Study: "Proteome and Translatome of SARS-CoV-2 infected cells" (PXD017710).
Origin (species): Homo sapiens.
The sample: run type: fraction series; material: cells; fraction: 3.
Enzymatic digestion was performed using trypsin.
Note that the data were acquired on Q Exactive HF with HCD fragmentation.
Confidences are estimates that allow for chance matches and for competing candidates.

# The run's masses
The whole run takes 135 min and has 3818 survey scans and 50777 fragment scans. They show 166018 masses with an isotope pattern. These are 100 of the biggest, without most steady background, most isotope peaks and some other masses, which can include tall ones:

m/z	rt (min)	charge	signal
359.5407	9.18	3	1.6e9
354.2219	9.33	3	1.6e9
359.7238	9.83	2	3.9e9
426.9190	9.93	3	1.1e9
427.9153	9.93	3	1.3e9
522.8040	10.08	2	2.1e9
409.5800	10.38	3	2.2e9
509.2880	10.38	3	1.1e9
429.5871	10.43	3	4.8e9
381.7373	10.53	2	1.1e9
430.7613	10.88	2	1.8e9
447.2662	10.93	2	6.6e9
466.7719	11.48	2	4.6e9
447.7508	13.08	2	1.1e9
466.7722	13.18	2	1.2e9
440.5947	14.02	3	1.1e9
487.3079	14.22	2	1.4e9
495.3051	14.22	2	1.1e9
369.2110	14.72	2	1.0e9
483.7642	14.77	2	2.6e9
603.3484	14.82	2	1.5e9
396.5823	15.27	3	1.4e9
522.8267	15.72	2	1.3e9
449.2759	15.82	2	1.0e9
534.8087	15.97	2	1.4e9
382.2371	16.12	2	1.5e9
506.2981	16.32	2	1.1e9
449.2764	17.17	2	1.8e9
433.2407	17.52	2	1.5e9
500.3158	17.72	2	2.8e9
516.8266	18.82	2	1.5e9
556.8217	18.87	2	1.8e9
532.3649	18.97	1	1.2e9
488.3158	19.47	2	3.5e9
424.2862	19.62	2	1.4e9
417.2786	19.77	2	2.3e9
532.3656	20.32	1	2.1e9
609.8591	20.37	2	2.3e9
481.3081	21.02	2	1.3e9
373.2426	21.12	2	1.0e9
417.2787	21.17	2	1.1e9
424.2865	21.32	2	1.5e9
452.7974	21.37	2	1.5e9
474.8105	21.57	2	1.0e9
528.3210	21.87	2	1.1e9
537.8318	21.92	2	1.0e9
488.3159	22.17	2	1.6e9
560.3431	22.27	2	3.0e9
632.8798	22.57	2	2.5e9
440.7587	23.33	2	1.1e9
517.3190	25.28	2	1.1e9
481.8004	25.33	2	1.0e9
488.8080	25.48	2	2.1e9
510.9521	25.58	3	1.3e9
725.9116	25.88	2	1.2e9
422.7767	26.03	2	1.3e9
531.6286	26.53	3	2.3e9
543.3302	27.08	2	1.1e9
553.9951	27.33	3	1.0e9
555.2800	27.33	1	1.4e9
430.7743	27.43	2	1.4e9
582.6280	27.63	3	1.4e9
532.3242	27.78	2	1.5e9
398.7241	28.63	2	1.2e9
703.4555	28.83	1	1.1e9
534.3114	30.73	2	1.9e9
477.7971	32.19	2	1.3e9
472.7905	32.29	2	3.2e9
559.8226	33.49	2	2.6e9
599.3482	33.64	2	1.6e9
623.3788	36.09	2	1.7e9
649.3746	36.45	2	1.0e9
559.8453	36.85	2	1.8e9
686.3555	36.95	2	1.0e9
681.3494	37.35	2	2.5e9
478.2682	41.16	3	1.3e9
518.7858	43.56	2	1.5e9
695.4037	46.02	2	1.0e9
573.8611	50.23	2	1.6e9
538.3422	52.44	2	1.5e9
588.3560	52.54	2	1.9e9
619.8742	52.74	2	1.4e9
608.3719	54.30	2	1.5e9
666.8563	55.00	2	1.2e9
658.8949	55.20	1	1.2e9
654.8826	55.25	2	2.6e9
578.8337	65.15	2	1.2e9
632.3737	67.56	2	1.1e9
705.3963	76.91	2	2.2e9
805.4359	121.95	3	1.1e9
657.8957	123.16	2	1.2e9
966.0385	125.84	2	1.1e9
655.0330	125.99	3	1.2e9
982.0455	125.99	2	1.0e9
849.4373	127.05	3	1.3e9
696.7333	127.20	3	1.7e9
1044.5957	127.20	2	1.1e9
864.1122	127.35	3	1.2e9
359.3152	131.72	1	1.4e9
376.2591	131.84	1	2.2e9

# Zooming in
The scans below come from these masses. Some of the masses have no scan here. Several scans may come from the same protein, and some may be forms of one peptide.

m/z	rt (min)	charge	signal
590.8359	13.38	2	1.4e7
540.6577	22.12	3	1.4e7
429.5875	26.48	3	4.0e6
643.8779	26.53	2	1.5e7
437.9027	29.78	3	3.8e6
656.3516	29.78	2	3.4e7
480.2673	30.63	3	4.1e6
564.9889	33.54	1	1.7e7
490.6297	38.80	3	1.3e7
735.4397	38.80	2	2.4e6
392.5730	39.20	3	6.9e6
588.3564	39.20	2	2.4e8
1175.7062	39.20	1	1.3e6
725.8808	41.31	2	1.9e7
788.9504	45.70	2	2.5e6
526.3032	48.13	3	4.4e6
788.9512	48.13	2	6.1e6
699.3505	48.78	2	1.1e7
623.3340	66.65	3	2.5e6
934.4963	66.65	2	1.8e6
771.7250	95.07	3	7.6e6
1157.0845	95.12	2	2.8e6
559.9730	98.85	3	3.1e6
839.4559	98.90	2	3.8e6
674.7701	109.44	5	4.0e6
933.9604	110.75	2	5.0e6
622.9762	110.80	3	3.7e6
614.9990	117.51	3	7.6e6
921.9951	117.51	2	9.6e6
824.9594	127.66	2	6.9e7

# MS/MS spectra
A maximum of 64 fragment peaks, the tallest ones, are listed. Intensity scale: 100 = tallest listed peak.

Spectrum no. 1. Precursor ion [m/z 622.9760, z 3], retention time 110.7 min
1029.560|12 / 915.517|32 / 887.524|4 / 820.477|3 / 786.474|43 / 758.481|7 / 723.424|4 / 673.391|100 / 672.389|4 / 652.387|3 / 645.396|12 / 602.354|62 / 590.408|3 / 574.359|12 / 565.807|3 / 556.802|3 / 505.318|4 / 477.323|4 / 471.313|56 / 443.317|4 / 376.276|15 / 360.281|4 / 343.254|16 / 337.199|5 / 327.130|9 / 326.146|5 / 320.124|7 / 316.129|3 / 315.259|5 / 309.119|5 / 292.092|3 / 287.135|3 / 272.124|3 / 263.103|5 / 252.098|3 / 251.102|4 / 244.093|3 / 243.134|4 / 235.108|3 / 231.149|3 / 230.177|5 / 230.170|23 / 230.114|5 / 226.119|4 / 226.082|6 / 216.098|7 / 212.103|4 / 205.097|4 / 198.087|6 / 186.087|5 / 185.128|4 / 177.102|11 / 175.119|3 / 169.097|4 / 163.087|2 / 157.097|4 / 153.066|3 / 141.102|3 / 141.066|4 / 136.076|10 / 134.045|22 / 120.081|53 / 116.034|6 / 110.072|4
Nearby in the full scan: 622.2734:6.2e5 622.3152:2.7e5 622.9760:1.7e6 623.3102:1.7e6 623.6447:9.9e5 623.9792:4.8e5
Annotated peaks:
134.05: y1 +D
343.25: b1 +[TMT6plex]-L
471.31: b2 +Q
602.35: b3 +M
673.39: b4 +A
786.47: b5 +I
915.52: b6 +E
1029.56: b7 +N
116.03: y1-H2O
272.12: y3-H2O
315.26: a1
443.32: a2
574.36: a3
645.40: a4
758.48: a5
887.52: a6
157.10: int(GV)
177.10: int(GF-CO)
185.13: int(AI)
186.09: int(QG)
198.09: int(NT-H2O)
205.10: int(GF)
212.10: int(TQ-H2O)
216.10: int(NT)
226.08: int(EN-H2O)
230.11: int(TQ)
235.11: int(FD-CO)
243.13: int(IE)
244.09: int(EN)
263.10: int(FD)
287.14: int(TQG)
320.12: int(GFD)
120.08: immonium F
230.17: intact tag
Likeliest peptide: [TMT6plex]-LQMAIENTQGFDGVD (confidence 0.99)

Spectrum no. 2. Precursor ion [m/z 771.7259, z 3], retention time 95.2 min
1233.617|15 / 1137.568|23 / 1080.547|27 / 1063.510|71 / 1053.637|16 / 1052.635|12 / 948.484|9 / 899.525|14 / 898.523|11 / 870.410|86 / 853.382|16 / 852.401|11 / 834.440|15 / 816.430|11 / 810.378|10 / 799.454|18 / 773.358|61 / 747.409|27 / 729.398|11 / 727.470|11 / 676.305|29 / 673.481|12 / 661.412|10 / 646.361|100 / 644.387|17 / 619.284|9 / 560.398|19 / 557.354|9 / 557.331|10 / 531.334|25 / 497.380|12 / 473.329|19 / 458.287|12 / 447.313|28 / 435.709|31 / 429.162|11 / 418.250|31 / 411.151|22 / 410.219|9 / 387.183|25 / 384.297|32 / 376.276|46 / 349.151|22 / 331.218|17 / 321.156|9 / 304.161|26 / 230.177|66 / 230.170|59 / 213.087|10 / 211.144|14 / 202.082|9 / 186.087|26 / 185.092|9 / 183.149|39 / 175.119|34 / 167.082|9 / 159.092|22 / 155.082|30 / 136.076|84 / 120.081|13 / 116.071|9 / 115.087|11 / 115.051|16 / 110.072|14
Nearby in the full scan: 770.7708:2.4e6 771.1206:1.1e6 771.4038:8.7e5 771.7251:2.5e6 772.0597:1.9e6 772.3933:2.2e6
Annotated peaks:
175.12: y1 +R
304.16: y2 +E
619.28: y4 +WE
676.31: y5 +G
773.36: y6 +P
387.18: y6 2+
870.41: y7 +P
435.71: y7 2+
1080.55: y9 +PL
1137.57: y10 +G
331.22: b1 +[TMT6plex]-T
418.25: b2 +S
531.33: b3 +L
646.36: b4 +D
747.41: b5 +T
834.44: b6 +S
948.48: b7 +N
1063.51: b8 +D
1233.62: b10 +LG
852.40: y7-H2O
853.38: y7-NH3
729.40: b5-H2O
816.43: b6-H2O
155.08: int(GP)
183.15: int(PL-CO)
202.08: int(SN)
211.14: int(PL)
159.09: immonium W
230.17: intact tag
Likeliest peptide: [TMT6plex]-TSLDTSNDLGPLPPGWEER (confidence 0.99)

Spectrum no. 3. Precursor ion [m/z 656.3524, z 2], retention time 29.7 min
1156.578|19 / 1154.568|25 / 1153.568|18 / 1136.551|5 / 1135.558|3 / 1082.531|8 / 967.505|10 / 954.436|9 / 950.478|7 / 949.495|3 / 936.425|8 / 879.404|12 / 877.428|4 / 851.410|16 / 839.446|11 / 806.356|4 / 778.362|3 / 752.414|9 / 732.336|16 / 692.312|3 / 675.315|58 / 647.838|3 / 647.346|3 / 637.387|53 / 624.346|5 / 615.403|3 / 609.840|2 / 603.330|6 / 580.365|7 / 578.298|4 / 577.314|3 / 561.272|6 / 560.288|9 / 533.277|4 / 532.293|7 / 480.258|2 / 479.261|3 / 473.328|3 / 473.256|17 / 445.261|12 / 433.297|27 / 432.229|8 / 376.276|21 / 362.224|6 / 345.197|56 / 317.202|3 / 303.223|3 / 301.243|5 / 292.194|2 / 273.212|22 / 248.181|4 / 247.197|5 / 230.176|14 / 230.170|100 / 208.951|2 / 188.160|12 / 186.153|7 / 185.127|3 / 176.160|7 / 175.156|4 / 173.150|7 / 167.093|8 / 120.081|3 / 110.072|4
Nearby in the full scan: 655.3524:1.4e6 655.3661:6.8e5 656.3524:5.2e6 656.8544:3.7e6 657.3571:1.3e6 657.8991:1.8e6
Annotated peaks:
376.28: y1 +K[TMT6plex]
433.30: y2 +G
580.37: y3 +F
637.39: y4 +G
752.41: y5 +D
839.45: y6 +S
967.51: y7 +Q
345.20: b1 +[TMT6plex]-D
473.26: b2 +Q
560.29: b3 +S
675.32: b4 +D
732.34: b5 +G
879.40: b6 +F
936.43: b7 +G
949.50: y7-H2O
950.48: y7-NH3
317.20: a1
445.26: a2
532.29: a3
851.41: a6
647.35: prec-H2O 2+
647.84: prec-NH3 2+
120.08: immonium F
230.17: intact tag
Likeliest peptide: [TMT6plex]-DQSDGFGK[TMT6plex] (confidence 0.99)

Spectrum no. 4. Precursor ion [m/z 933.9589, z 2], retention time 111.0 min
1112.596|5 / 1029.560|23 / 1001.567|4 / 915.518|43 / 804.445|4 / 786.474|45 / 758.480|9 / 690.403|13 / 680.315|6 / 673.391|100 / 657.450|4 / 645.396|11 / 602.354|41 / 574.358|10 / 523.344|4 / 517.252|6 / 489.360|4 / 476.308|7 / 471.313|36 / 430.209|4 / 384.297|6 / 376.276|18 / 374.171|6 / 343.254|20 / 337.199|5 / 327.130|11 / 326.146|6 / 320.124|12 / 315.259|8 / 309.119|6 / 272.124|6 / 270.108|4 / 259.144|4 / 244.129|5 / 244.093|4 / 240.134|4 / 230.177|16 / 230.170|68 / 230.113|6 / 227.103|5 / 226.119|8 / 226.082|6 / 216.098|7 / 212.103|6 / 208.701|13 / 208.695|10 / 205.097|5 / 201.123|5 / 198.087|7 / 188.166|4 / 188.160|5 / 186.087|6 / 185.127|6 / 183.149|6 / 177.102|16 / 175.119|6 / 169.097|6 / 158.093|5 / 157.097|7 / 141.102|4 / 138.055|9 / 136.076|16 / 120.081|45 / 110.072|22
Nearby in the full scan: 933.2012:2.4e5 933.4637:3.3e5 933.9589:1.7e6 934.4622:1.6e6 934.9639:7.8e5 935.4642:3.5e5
The same neutral mass as scan 1, in a different charge state and at about the same time. The peaks in common include that scan's b1, b2, b3, b4, b5, b6 and b7.
Annotated peaks:
343.25: b1 +[TMT6plex]-L
471.31: b2 +Q
602.35: b3 +M
673.39: b4 +A
786.47: b5 +I
915.52: b6 +E
1029.56: b7 +N
272.12: y3-H2O
1112.60: b8-H2O
315.26: a1
574.36: a3
645.40: a4
758.48: a5
1001.57: a7
157.10: int(GV)
158.09: int(QG-CO)
177.10: int(GF-CO)
185.13: int(AI)
186.09: int(QG)
198.09: int(NT-H2O)
205.10: int(GF)
212.10: int(TQ-H2O)
216.10: int(NT)
226.08: int(EN-H2O)
230.11: int(TQ)
244.09: int(EN)
320.12: int(GFD)
120.08: immonium F
230.17: intact tag
Likeliest peptide: [TMT6plex]-LQMAIENTQGFDGVD (confidence 0.99)

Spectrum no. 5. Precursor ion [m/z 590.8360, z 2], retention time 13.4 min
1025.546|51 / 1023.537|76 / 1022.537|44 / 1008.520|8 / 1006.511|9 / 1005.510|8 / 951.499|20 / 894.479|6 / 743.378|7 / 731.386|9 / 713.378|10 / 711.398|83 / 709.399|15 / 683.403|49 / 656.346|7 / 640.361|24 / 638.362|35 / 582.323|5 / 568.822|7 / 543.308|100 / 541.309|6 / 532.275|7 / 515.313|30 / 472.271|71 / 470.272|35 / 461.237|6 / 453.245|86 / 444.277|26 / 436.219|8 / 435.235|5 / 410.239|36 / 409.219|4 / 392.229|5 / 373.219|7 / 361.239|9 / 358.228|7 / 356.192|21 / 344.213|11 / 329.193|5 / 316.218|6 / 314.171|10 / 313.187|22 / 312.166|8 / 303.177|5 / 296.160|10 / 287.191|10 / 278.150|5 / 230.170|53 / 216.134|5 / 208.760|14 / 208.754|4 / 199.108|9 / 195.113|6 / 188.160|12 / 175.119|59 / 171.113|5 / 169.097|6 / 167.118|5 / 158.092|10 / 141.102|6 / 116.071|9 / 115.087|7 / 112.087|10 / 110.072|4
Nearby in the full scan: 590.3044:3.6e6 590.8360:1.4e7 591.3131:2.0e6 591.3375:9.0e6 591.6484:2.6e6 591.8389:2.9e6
Annotated peaks:
175.12: y1 +R
373.22: y3 +PT
470.27: y4 +P
541.31: y5 +A
638.36: y6 +P
709.40: y7 +A
894.48: y9 +GQ
287.19: b1 +[TMT6plex]-G
344.21: b2 +G
472.27: b3 +Q
543.31: b4 +A
640.36: b5 +P
711.40: b6 +A
158.09: y1-NH3
356.19: y3-NH3
453.25: y4-NH3
316.22: a2
444.28: a3
515.31: a4
683.40: a6
582.32: prec-NH3 2+
141.10: int(AP-CO)
167.12: int(PP-CO)
169.10: int(AP)
171.11: int(PT-CO)
195.11: int(PP)
199.11: int(PT)
278.15: int(PPT-H2O)
296.16: int(PPT)
112.09: immonium R-NH3
230.17: intact tag
Likeliest peptide: [TMT6plex]-GGQAPAPPTR (confidence 0.99)

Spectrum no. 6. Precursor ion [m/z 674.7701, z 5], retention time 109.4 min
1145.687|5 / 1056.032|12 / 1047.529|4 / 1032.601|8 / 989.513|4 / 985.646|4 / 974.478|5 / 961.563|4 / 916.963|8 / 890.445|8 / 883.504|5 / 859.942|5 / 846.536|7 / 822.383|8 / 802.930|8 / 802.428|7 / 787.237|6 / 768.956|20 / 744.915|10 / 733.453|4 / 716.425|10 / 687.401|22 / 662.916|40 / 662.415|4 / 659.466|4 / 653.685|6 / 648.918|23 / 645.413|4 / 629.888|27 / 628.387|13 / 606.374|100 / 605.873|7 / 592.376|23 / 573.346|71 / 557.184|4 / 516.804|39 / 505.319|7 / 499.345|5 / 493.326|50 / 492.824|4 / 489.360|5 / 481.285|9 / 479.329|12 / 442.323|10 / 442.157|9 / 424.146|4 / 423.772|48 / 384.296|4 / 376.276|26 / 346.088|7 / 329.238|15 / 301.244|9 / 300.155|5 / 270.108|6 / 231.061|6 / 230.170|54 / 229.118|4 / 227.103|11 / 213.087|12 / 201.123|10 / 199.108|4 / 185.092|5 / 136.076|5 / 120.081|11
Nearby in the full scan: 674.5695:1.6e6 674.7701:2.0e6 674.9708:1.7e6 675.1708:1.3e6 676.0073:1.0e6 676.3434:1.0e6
Annotated peaks:
376.28: y1 +K[TMT6plex]
733.45: y4 +SNR
846.54: y5 +I
423.77: y5 2+
961.56: y6 +D
481.29: y6 2+
1032.60: y7 +A
516.80: y7 2+
1145.69: y8 +I
573.35: y8 2+
629.89: y9 2+ +I
687.40: y10 2+ +D
744.92: y11 2+ +D
802.43: y12 2+ +D
859.94: y13 2+ +D
916.96: y15 2+ +GG
974.48: y16 2+ +D
329.24: b1 +[TMT6plex]-V
442.32: b2 +L
499.35: b3 +G
628.39: b4 +E
985.65: b5 +K[TMT6plex]
493.33: b5 2+
606.37: b7 2+ +PE
662.92: b8 2+ +L
768.96: b10 2+ +PD
1056.03: b16 2+
716.43: y4-NH3
989.51: b15-H2O 2+
301.24: a1
185.09: int(PD-CO)
199.11: int(PE-CO)
201.12: int(IS)
213.09: int(PD)
227.10: int(PE)
229.12: int(DI)
231.06: int(DD)
270.11: int(PDG)
300.16: int(LGE)
346.09: int(DDD)
442.16: int(PDGGD)
557.18: int(PDGGDD)
230.17: intact tag
802.93: y12 2+ 13C
Likeliest peptide: [TMT6plex]-VLGEK[TMT6plex]PELPDGGDDDDIIADISNRK[TMT6plex] picked at isotope +1 (confidence 0.99)

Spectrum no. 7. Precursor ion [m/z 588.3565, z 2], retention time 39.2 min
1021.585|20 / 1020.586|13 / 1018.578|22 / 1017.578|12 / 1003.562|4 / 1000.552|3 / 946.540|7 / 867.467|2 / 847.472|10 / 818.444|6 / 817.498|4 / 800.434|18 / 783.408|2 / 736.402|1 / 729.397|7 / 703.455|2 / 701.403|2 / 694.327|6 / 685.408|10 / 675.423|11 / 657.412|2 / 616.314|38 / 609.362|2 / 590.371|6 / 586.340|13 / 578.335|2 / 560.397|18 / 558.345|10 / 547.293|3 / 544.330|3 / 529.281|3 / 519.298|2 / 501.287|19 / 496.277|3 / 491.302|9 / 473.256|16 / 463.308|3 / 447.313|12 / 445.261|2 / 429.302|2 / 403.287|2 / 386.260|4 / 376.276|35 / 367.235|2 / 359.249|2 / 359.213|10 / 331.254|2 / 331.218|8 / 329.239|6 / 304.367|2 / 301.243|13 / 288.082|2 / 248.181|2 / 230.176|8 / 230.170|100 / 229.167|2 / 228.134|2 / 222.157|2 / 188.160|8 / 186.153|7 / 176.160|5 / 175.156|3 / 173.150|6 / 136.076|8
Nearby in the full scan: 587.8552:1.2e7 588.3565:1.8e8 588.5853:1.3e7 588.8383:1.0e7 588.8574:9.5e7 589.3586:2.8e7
Annotated peaks:
376.28: y1 +K[TMT6plex]
447.31: y2 +A
560.40: y3 +I
675.42: y4 +D
847.47: y6 +GD
329.24: b1 +[TMT6plex]-V
386.26: b2 +G
501.29: b3 +D
616.31: b4 +D
729.40: b5 +I
800.43: b6 +A
359.25: y1-NH3
429.30: y2-H2O
657.41: y4-H2O
301.24: a1
701.40: a5
288.08: int(GDD)
230.17: intact tag
Likeliest peptide: [TMT6plex]-VGDDIAK[TMT6plex] (confidence 0.99)

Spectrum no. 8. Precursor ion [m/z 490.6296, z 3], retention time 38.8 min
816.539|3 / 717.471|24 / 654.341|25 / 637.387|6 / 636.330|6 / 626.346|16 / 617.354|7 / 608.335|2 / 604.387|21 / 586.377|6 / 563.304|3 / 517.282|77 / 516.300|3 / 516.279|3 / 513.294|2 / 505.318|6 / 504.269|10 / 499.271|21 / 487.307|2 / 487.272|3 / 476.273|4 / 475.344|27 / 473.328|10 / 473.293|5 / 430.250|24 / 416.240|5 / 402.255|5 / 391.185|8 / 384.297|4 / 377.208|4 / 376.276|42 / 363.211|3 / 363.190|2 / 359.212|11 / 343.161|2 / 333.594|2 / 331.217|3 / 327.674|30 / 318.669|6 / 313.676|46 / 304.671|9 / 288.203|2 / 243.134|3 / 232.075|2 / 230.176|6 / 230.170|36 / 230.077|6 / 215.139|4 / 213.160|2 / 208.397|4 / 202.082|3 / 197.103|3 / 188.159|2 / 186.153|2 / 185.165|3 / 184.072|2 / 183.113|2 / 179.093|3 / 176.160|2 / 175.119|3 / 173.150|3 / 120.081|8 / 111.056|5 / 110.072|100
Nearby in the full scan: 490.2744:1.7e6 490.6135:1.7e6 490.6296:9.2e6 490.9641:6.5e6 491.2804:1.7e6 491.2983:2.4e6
Annotated peaks:
376.28: y1 +K[TMT6plex]
475.34: y2 +V
604.39: y3 +E
717.47: y4 +L
816.54: y5 +V
359.21: b1 +[TMT6plex]-E
430.25: b2 +A
517.28: b3 +S
654.34: b4 +H
327.67: b4 2+
377.21: b5 2+ +V
586.38: y3-H2O
499.27: b3-H2O
636.33: b4-H2O
318.67: b4-H2O 2+
331.22: a1
402.26: a2
626.35: a4
185.17: int(VL-CO)
213.16: int(VL)
215.14: int(LE-CO)
243.13: int(LE)
110.07: immonium H
230.17: intact tag
Likeliest peptide: [TMT6plex]-EASHVLEVK[TMT6plex] (confidence 0.99)

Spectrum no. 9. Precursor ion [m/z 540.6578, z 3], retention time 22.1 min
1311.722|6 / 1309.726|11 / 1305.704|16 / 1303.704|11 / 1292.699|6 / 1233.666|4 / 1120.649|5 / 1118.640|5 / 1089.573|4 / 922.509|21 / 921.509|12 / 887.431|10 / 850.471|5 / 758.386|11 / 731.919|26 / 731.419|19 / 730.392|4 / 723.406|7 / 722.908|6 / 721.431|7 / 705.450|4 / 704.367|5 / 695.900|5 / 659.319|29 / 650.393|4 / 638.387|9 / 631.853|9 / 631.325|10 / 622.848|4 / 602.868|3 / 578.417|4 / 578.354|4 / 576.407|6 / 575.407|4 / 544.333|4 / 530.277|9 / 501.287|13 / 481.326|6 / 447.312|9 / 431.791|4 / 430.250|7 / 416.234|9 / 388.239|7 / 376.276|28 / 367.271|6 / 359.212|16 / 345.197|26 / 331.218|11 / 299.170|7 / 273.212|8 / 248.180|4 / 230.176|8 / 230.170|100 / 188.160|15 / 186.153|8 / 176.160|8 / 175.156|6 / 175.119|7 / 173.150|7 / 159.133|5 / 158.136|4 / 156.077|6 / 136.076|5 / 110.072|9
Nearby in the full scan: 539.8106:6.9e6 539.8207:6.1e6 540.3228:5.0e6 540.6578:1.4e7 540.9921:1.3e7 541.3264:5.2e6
Annotated peaks:
376.28: y1 +K[TMT6plex]
367.27: y2 2+ +K[TMT6plex]
431.79: y3 2+ +E
481.33: y4 2+ +V
602.87: y6 2+ +NE
638.39: y7 2+ +A
345.20: b1 +[TMT6plex]-D
416.23: b2 +A
530.28: b3 +N
659.32: b4 +E
758.39: b5 +V
887.43: b6 +E
622.85: b7 2+ +K[TMT6plex]
388.24: a2
631.33: a4
730.39: a5
230.17: intact tag
Likeliest peptide: [TMT6plex]-DANEVEK[TMT6plex]K[TMT6plex] (confidence 0.99)

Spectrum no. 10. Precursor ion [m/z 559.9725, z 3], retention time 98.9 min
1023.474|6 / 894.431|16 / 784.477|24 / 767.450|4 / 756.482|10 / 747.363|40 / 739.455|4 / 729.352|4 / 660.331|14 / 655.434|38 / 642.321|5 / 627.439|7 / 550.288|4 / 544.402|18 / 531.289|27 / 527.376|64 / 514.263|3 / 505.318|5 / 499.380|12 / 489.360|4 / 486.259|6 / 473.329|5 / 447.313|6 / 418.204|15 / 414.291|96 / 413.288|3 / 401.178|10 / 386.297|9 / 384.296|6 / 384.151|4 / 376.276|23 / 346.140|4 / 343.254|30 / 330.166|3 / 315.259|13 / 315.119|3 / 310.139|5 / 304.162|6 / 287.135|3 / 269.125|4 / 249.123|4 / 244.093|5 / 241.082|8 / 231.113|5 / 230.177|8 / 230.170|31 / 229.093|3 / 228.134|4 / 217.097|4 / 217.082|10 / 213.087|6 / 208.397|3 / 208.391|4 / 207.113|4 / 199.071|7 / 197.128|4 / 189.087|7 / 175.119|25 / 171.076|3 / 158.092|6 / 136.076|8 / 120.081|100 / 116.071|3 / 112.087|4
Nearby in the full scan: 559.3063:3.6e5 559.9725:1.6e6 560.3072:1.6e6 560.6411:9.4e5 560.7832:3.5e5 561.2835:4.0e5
Annotated peaks:
175.12: y1 +R
304.16: y2 +E
418.20: y3 +N
531.29: y4 +L
660.33: y5 +E
747.36: y6 +S
894.43: y7 +F
1023.47: y8 +E
343.25: b1 +[TMT6plex]-L
414.29: b2 +A
527.38: b3 +L
655.43: b4 +Q
784.48: b5 +E
158.09: y1-NH3
287.14: y2-NH3
401.18: y3-NH3
514.26: y4-NH3
642.32: y5-H2O
729.35: y6-H2O
767.45: b5-NH3
315.26: a1
386.30: a2
499.38: a3
627.44: a4
756.48: a5
189.09: int(SE-CO)
199.07: int(SE-H2O)
217.08: int(SE)
228.13: int(LN)
244.09: int(NE)
330.17: int(SEL)
112.09: immonium R-NH3
120.08: immonium F
230.17: intact tag
Likeliest peptide: [TMT6plex]-LALQEFSELNER (confidence 0.99)

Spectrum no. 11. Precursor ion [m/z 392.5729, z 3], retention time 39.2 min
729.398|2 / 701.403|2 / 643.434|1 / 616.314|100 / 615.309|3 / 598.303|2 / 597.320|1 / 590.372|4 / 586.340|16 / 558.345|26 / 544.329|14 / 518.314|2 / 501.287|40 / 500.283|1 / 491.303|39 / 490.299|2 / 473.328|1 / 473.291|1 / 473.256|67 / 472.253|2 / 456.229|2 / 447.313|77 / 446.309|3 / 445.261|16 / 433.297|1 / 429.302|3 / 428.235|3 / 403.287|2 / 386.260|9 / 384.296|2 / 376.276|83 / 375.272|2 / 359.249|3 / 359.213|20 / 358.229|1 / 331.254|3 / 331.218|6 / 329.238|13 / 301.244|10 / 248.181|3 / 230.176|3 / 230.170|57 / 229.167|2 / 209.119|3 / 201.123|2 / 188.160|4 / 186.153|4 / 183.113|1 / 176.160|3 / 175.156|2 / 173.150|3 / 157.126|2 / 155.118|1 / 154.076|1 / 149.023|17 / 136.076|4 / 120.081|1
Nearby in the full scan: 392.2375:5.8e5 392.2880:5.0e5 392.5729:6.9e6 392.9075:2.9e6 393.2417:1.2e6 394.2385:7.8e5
Same neutral mass as scan 7, at another charge and at about the same time. Recurring here: that scan's b1, b2, b3, b4, b5, y1 and y2.
Annotated peaks:
376.28: y1 +K[TMT6plex]
447.31: y2 +A
329.24: b1 +[TMT6plex]-V
386.26: b2 +G
501.29: b3 +D
616.31: b4 +D
729.40: b5 +I
359.25: y1-NH3
429.30: y2-H2O
598.30: b4-H2O
301.24: a1
473.29: a3
701.40: a5
230.17: intact tag
Likeliest peptide: [TMT6plex]-VGDDIAK[TMT6plex] (confidence 0.99)

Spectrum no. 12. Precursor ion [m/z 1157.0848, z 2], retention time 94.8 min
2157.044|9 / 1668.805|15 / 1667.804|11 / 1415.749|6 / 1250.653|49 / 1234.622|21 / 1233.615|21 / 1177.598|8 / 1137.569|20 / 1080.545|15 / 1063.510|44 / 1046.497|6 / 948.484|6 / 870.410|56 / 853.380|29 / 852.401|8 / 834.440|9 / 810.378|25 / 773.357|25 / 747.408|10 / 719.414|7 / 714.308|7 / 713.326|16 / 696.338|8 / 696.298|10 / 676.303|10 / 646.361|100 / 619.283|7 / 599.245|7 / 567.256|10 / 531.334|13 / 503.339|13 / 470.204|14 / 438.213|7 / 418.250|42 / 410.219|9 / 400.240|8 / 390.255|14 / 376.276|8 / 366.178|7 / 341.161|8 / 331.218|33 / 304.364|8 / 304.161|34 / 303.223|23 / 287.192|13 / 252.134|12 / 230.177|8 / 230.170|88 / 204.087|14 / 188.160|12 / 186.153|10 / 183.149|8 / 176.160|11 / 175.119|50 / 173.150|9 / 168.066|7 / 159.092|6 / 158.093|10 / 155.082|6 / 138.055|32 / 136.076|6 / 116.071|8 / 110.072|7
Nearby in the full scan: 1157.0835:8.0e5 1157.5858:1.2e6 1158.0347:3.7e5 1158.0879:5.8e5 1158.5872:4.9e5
Same neutral mass as scan 2, in a different charge state and at about the same time. Recurring here: that scan's y1, y2, y4, y5, y6, y7, y9 and y10.
Annotated peaks:
175.12: y1 +R
304.16: y2 +E
619.28: y4 +WE
676.30: y5 +G
773.36: y6 +P
870.41: y7 +P
1080.55: y9 +PL
1137.57: y10 +G
1250.65: y11 +L
1667.80: y15
331.22: b1 +[TMT6plex]-T
418.25: b2 +S
531.33: b3 +L
646.36: b4 +D
747.41: b5 +T
834.44: b6 +S
948.48: b7 +N
1063.51: b8 +D
1233.62: b10 +LG
158.09: y1-NH3
852.40: y7-H2O
853.38: y7-NH3
400.24: b2-H2O
303.22: a1
390.26: a2
503.34: a3
719.41: a5
155.08: int(GP)
252.13: int(PPG)
341.16: int(PGW)
438.21: int(PPGW)
470.20: int(PGWE)
567.26: int(PPGWE)
599.25: int(PGWEE)
696.30: int(PPGWEE)
159.09: immonium W
230.17: intact tag
1234.62: b10 13C
1668.81: y15 13C
Likeliest peptide: [TMT6plex]-TSLDTSNDLGPLPPGWEER (confidence 0.99)

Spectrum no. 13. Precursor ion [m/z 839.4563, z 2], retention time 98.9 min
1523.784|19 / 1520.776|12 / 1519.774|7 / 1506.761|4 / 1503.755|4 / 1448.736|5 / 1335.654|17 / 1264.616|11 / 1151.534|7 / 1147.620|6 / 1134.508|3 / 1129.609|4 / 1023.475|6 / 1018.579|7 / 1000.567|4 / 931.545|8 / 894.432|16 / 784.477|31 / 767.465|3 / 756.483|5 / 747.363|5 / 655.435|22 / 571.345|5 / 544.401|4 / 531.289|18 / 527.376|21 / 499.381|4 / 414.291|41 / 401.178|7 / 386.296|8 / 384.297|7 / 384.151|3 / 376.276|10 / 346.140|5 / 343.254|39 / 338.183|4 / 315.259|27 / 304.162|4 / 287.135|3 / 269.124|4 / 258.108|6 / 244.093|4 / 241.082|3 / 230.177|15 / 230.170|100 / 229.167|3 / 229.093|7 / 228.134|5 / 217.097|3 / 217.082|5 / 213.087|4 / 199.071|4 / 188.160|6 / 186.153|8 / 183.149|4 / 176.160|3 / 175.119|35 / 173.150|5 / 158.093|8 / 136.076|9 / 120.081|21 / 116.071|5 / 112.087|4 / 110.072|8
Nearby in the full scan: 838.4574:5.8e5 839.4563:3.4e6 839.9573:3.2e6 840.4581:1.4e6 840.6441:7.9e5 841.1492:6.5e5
The same neutral mass as scan 10, at another charge and at about the same time. Recurring here: scan 10's b4, b5, y1, y2, y4, y6, y7 and y8.
Annotated peaks:
175.12: y1 +R
304.16: y2 +E
531.29: y4 +LN
747.36: y6 +SE
894.43: y7 +F
1023.48: y8 +E
1151.53: y9 +Q
1264.62: y10 +L
1335.65: y11 +A
343.25: b1 +[TMT6plex]-L
414.29: b2 +A
527.38: b3 +L
655.44: b4 +Q
784.48: b5 +E
931.55: b6 +F
1018.58: b7 +S
1147.62: b8 +E
158.09: y1-NH3
287.14: y2-NH3
401.18: y3-NH3
1134.51: y9-NH3
1000.57: b7-H2O
1129.61: b8-H2O
315.26: a1
386.30: a2
499.38: a3
756.48: a5
199.07: int(SE-H2O)
217.08: int(SE)
228.13: int(LN)
244.09: int(NE)
258.11: int(QE)
112.09: immonium R-NH3
120.08: immonium F
230.17: intact tag
Likeliest peptide: [TMT6plex]-LALQEFSELNER (confidence 0.99)

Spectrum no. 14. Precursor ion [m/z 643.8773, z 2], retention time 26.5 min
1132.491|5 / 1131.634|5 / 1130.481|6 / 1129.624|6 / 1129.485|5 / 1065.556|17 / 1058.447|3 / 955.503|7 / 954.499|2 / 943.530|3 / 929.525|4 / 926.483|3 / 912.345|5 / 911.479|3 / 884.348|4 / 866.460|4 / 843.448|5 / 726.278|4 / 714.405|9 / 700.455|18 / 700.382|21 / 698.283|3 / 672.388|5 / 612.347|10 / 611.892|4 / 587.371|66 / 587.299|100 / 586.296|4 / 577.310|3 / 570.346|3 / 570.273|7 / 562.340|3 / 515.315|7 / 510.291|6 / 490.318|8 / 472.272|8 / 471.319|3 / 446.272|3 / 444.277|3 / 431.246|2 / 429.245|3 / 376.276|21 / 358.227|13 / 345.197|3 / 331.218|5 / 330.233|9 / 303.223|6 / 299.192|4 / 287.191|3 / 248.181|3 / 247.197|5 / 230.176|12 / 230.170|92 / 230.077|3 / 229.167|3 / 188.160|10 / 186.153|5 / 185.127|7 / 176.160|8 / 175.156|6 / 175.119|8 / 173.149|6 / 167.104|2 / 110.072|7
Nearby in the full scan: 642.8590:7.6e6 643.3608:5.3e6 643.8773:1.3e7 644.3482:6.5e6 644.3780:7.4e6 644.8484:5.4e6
Annotated peaks:
376.28: y1 +K[TMT6plex]
490.32: y2 +N
587.37: y3 +P
700.46: y4 +I
929.53: y6 +ND
358.23: b1 +[TMT6plex]-Q
472.27: b2 +N
587.30: b3 +D
700.38: b4 +I
911.48: b6 +PN
570.35: y3-NH3
570.27: b3-NH3
330.23: a1
444.28: a2
672.39: a4
230.08: int(ND)
230.17: intact tag
Likeliest peptide: [TMT6plex]-QNDIPNK[TMT6plex] (confidence 0.98)

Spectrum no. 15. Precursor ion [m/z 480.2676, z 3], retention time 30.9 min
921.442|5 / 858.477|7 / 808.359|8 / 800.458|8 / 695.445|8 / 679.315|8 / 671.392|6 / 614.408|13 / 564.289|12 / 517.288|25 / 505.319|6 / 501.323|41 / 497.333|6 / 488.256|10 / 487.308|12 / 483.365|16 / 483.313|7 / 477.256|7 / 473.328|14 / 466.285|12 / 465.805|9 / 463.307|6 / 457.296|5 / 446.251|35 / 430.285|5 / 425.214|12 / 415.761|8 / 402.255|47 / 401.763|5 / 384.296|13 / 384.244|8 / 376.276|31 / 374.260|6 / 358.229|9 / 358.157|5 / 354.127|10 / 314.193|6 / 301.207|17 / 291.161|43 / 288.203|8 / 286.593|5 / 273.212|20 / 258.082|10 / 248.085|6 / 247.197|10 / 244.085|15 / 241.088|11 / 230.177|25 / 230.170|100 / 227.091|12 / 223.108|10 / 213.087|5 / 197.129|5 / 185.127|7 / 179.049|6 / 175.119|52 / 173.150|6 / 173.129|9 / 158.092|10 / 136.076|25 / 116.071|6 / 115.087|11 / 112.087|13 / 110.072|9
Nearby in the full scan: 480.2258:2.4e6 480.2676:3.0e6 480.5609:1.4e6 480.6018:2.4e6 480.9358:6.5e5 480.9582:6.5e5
Annotated peaks:
175.12: y1 +R
291.16: y4 2+ +SYR
301.21: b1 +[TMT6plex]-A
402.26: b2 +T
501.32: b3 +V
614.41: b4 +L
858.48: b6 +ED
158.09: y1-NH3
314.19: y2-NH3
477.26: y3-NH3
564.29: y4-NH3
679.32: y5-NH3
808.36: y6-NH3
921.44: y7-NH3
384.24: b2-H2O
483.31: b3-H2O
273.21: a1
374.26: a2
473.33: a3
112.09: immonium R-NH3
136.08: immonium Y
230.17: intact tag
Likeliest peptide: [TMT6plex]-ATVLEDSYRR (confidence 0.99)

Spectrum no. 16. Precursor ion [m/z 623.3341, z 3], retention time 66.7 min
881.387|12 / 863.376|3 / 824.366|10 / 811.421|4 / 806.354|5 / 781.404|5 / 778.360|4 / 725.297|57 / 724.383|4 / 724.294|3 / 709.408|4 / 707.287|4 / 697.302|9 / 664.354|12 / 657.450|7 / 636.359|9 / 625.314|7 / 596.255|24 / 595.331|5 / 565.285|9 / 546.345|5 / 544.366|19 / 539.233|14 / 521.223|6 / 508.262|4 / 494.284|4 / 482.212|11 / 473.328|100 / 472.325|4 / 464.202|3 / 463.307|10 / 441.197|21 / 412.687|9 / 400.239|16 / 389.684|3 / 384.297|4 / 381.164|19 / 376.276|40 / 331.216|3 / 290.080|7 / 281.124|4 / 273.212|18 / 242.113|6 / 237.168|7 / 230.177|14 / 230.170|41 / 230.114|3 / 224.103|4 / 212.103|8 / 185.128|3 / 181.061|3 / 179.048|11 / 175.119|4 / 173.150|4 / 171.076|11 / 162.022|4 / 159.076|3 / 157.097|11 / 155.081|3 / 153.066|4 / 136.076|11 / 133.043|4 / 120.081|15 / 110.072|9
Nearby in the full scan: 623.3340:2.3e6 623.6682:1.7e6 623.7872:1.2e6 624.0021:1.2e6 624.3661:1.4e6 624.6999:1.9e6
Annotated peaks:
376.28: y1 +K[TMT6plex]
473.33: y2 +P
237.17: y2 2+
544.37: y3 +A
657.45: y4 +L
381.16: b1 +[TMT6plex]-C[Trioxidation]
482.21: b2 +T
539.23: b3 +G
596.26: b4 +G
725.30: b5 +E
824.37: b6 +V
881.39: b7 +G
464.20: b2-H2O
521.22: b3-H2O
707.29: b5-H2O
806.35: b6-H2O
863.38: b7-H2O
697.30: a5
157.10: int(VG)
159.08: int(TG)
185.13: int(AL)
212.10: int(GAT-H2O)
230.11: int(GAT)
230.17: intact tag
Likeliest peptide: [TMT6plex]-C[Trioxidation]TGGEVGATSALAPK[TMT6plex] (confidence 0.90)

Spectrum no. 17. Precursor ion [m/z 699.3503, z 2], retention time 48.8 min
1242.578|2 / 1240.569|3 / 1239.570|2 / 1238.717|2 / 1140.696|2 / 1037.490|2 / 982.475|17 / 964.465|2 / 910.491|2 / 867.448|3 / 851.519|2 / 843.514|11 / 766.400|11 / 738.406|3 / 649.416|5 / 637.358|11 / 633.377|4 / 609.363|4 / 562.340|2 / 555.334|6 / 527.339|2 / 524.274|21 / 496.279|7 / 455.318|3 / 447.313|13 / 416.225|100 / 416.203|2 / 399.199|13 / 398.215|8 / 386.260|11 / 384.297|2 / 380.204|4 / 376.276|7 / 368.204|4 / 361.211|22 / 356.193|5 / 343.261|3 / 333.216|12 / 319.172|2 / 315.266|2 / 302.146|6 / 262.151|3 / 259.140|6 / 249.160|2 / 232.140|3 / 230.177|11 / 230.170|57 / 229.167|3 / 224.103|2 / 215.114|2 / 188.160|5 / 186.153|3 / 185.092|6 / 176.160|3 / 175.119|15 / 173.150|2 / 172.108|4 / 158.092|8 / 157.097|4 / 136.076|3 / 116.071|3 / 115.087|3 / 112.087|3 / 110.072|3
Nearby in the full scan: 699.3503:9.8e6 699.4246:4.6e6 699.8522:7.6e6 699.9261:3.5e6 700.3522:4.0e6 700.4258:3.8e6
Annotated peaks:
175.12: y1 +R
232.14: y2 +G
319.17: y3 +S
416.23: y4 +P
1037.49: y9
361.21: b1 +[TMT6plex]-M
524.27: b2 +Y
637.36: b3 +L
766.40: b4 +E
867.45: b5 +T
982.48: b6 +D
158.09: y1-NH3
215.11: y2-NH3
302.15: y3-NH3
398.22: y4-H2O
399.20: y4-NH3
964.47: b6-H2O
333.22: a1
496.28: a2
609.36: a3
738.41: a4
157.10: int(PS-CO)
185.09: int(PS)
112.09: immonium R-NH3
136.08: immonium Y
230.17: intact tag
Likeliest peptide: [TMT6plex]-MYLETDPSGR (confidence 0.99)

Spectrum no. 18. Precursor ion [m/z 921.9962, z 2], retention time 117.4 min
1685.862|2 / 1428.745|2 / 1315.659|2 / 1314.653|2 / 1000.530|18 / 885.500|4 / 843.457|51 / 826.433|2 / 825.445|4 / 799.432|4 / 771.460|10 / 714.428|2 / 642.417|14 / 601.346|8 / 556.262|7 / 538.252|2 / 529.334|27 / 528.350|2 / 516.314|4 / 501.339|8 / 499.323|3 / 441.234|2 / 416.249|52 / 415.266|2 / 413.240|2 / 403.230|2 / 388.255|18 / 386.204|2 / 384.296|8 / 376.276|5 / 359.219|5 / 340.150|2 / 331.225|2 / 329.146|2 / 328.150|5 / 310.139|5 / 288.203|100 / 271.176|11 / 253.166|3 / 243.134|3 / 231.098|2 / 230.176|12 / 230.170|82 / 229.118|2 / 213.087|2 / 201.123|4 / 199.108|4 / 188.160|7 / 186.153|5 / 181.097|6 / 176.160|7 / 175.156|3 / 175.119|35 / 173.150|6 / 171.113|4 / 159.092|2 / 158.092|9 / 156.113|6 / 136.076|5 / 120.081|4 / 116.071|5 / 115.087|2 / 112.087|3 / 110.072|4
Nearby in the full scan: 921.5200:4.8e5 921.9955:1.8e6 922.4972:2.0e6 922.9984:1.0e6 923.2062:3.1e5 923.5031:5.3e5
Annotated peaks:
175.12: y1 +R
288.20: y2 +L
403.23: y3 +D
516.31: y4 +L
843.46: y7 +PTE
1314.65: y11
416.25: b1 +[TMT6plex]-W
529.33: b2 +I
642.42: b3 +L
771.46: b4 +E
885.50: b5 +N
1000.53: b6 +D
158.09: y1-NH3
271.18: y2-NH3
386.20: y3-NH3
825.45: y7-H2O
826.43: y7-NH3
388.26: a1
501.34: a2
171.11: int(PT-CO)
181.10: int(PT-H2O)
199.11: int(PT)
201.12: int(LD-CO)
213.09: int(DP)
229.12: int(LD)
231.10: int(TE)
243.13: int(LE)
310.14: int(PTE-H2O)
328.15: int(PTE)
441.23: int(PTEL)
556.26: int(PTELD)
112.09: immonium R-NH3
159.09: immonium W
230.17: intact tag
1315.66: y11 13C
Likeliest peptide: [TMT6plex]-WILENDPTELDLR (confidence 0.99)

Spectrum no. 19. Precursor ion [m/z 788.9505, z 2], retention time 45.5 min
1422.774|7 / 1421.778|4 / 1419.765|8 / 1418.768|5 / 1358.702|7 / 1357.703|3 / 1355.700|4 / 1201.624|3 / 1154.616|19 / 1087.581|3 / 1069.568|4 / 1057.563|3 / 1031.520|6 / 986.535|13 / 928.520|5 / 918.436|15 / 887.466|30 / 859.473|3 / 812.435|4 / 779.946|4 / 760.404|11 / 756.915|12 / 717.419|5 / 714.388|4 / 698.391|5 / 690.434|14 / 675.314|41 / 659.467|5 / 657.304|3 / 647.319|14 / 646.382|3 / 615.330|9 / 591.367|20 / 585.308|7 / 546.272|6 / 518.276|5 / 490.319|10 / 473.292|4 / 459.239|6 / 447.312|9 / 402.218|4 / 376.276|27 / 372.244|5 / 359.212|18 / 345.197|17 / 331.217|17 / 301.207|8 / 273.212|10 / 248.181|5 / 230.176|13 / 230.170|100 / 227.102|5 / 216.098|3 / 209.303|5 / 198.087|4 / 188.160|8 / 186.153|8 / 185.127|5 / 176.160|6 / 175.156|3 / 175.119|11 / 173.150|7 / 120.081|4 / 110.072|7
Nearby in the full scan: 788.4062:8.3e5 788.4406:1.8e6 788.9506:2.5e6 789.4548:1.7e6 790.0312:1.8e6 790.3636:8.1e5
Annotated peaks:
376.28: y1 +K[TMT6plex]
490.32: y2 +N
591.37: y3 +T
690.43: y4 +V
345.20: b1 +[TMT6plex]-N[Deamidated]
402.22: b2 +G
459.24: b3 +G
546.27: b4 +S
675.31: b5 +E
887.47: b7 +IV
986.54: b8 +V
1087.58: b9 +T
1201.62: b10 +N
473.29: y2-NH3
657.30: b5-H2O
1069.57: b9-H2O
518.28: a4
647.32: a5
859.47: a7
779.95: prec-H2O 2+
230.17: intact tag
Likeliest peptide: [TMT6plex]-N[Deamidated]GGSEIVVTNK[TMT6plex] (confidence 0.99)

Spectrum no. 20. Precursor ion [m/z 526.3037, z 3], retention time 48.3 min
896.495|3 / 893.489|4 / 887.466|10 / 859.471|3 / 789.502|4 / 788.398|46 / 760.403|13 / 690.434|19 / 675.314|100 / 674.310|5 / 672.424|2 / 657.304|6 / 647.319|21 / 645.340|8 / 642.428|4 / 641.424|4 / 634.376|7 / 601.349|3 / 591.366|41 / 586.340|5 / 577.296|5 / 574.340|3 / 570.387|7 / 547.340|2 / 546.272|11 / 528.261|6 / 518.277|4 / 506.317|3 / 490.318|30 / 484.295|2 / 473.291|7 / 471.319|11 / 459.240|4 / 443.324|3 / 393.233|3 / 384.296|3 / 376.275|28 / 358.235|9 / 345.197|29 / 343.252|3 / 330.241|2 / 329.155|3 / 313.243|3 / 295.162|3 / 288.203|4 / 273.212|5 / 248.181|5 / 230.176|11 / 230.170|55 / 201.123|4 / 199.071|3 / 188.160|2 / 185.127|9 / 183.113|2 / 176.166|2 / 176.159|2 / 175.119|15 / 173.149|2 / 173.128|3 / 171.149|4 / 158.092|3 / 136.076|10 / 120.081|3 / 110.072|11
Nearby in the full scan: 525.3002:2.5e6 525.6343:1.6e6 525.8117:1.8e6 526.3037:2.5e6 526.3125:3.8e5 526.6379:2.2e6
Same neutral mass as scan 19, in a different charge state, but 3 min later. The peaks in common include scan 19's b3, b4, b5, b7, y1, y2, y3 and y4.
Annotated peaks:
376.28: y1 +K[TMT6plex]
490.32: y2 +N
591.37: y3 +T
690.43: y4 +V
789.50: y5 +V
345.20: b1 +[TMT6plex]-N[Deamidated]
459.24: b3 +GG
546.27: b4 +S
675.31: b5 +E
788.40: b6 +I
887.47: b7 +V
473.29: y2-NH3
574.34: y3-NH3
672.42: y4-H2O
528.26: b4-H2O
657.30: b5-H2O
518.28: a4
647.32: a5
760.40: a6
859.47: a7
173.13: int(VT-CO)
183.11: int(VT-H2O)
201.12: int(VT)
230.17: intact tag
Likeliest peptide: [TMT6plex]-N[Deamidated]GGSEIVVTNK[TMT6plex] (confidence 0.99)

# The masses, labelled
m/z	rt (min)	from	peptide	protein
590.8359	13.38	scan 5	[TMT6plex]-GGQAPAPPTR	SCIN
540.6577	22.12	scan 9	[TMT6plex]-DANEVEK[TMT6plex]K[TMT6plex]	SCIN
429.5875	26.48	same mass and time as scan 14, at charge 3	[TMT6plex]-QNDIPNK[TMT6plex]	NEDD4
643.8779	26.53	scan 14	[TMT6plex]-QNDIPNK[TMT6plex]	NEDD4
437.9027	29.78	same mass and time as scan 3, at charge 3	[TMT6plex]-DQSDGFGK[TMT6plex]	SCIN
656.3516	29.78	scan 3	[TMT6plex]-DQSDGFGK[TMT6plex]	SCIN
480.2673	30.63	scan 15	[TMT6plex]-ATVLEDSYRR	NEDD4
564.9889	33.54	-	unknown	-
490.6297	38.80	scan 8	[TMT6plex]-EASHVLEVK[TMT6plex]	CDC42BPB
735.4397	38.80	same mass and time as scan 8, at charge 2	[TMT6plex]-EASHVLEVK[TMT6plex]	CDC42BPB
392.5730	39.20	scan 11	[TMT6plex]-VGDDIAK[TMT6plex]	RPL12
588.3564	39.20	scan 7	[TMT6plex]-VGDDIAK[TMT6plex]	RPL12
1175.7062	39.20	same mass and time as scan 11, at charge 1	[TMT6plex]-VGDDIAK[TMT6plex]	RPL12
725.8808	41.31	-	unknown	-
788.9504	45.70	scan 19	[TMT6plex]-N[Deamidated]GGSEIVVTNK[TMT6plex]	NEDD4
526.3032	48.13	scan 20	[TMT6plex]-N[Deamidated]GGSEIVVTNK[TMT6plex]	NEDD4
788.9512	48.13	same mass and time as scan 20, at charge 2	[TMT6plex]-N[Deamidated]GGSEIVVTNK[TMT6plex]	NEDD4
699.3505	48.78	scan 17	[TMT6plex]-MYLETDPSGR	SCIN
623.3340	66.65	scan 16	[TMT6plex]-C[Trioxidation]TGGEVGATSALAPK[TMT6plex]	RPL12
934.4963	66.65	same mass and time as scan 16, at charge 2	[TMT6plex]-C[Trioxidation]TGGEVGATSALAPK[TMT6plex]	RPL12
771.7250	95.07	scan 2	[TMT6plex]-TSLDTSNDLGPLPPGWEER	NEDD4
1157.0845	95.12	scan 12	[TMT6plex]-TSLDTSNDLGPLPPGWEER	NEDD4
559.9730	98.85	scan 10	[TMT6plex]-LALQEFSELNER	CDC42BPB
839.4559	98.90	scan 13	[TMT6plex]-LALQEFSELNER	CDC42BPB
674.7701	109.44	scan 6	[TMT6plex]-VLGEK[TMT6plex]PELPDGGDDDDIIADISNRK[TMT6plex] picked at isotope +1	SCIN
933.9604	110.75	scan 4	[TMT6plex]-LQMAIENTQGFDGVD	NEDD4
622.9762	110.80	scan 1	[TMT6plex]-LQMAIENTQGFDGVD	NEDD4
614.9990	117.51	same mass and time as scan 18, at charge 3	[TMT6plex]-WILENDPTELDLR	NEDD4
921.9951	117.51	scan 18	[TMT6plex]-WILENDPTELDLR	NEDD4
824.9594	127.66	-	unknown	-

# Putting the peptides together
- Scans 1, 2, 4, 12, 14, 15, 18, 19 and 20: 6 peptides of E3 ubiquitin-protein ligase NEDD4 (NEDD4, P46934). These scans cover residues 883-901, 955-961, 969-978, 1106-1118, 1136-1146 and 1305-1319 of its 1319 residues.
- Scans 3, 5, 6, 9 and 17: 5 peptides of Scinderin (SCIN, Q9Y6U3). These scans cover residues 223-247, 351-358, 502-511, 661-668 and 676-685 of its 715 residues.
- Scans 7, 11 and 16: 2 peptides of Large ribosomal subunit protein uL11 (RPL12, P30050). These scans cover residues 17-31 and 42-48 of its 165 residues.
- Scans 8, 10 and 13: 2 peptides of Serine/threonine-protein kinase MRCK beta (CDC42BPB, Q9Y5S2). These scans cover residues 572-583 and 705-713 of its 1711 residues.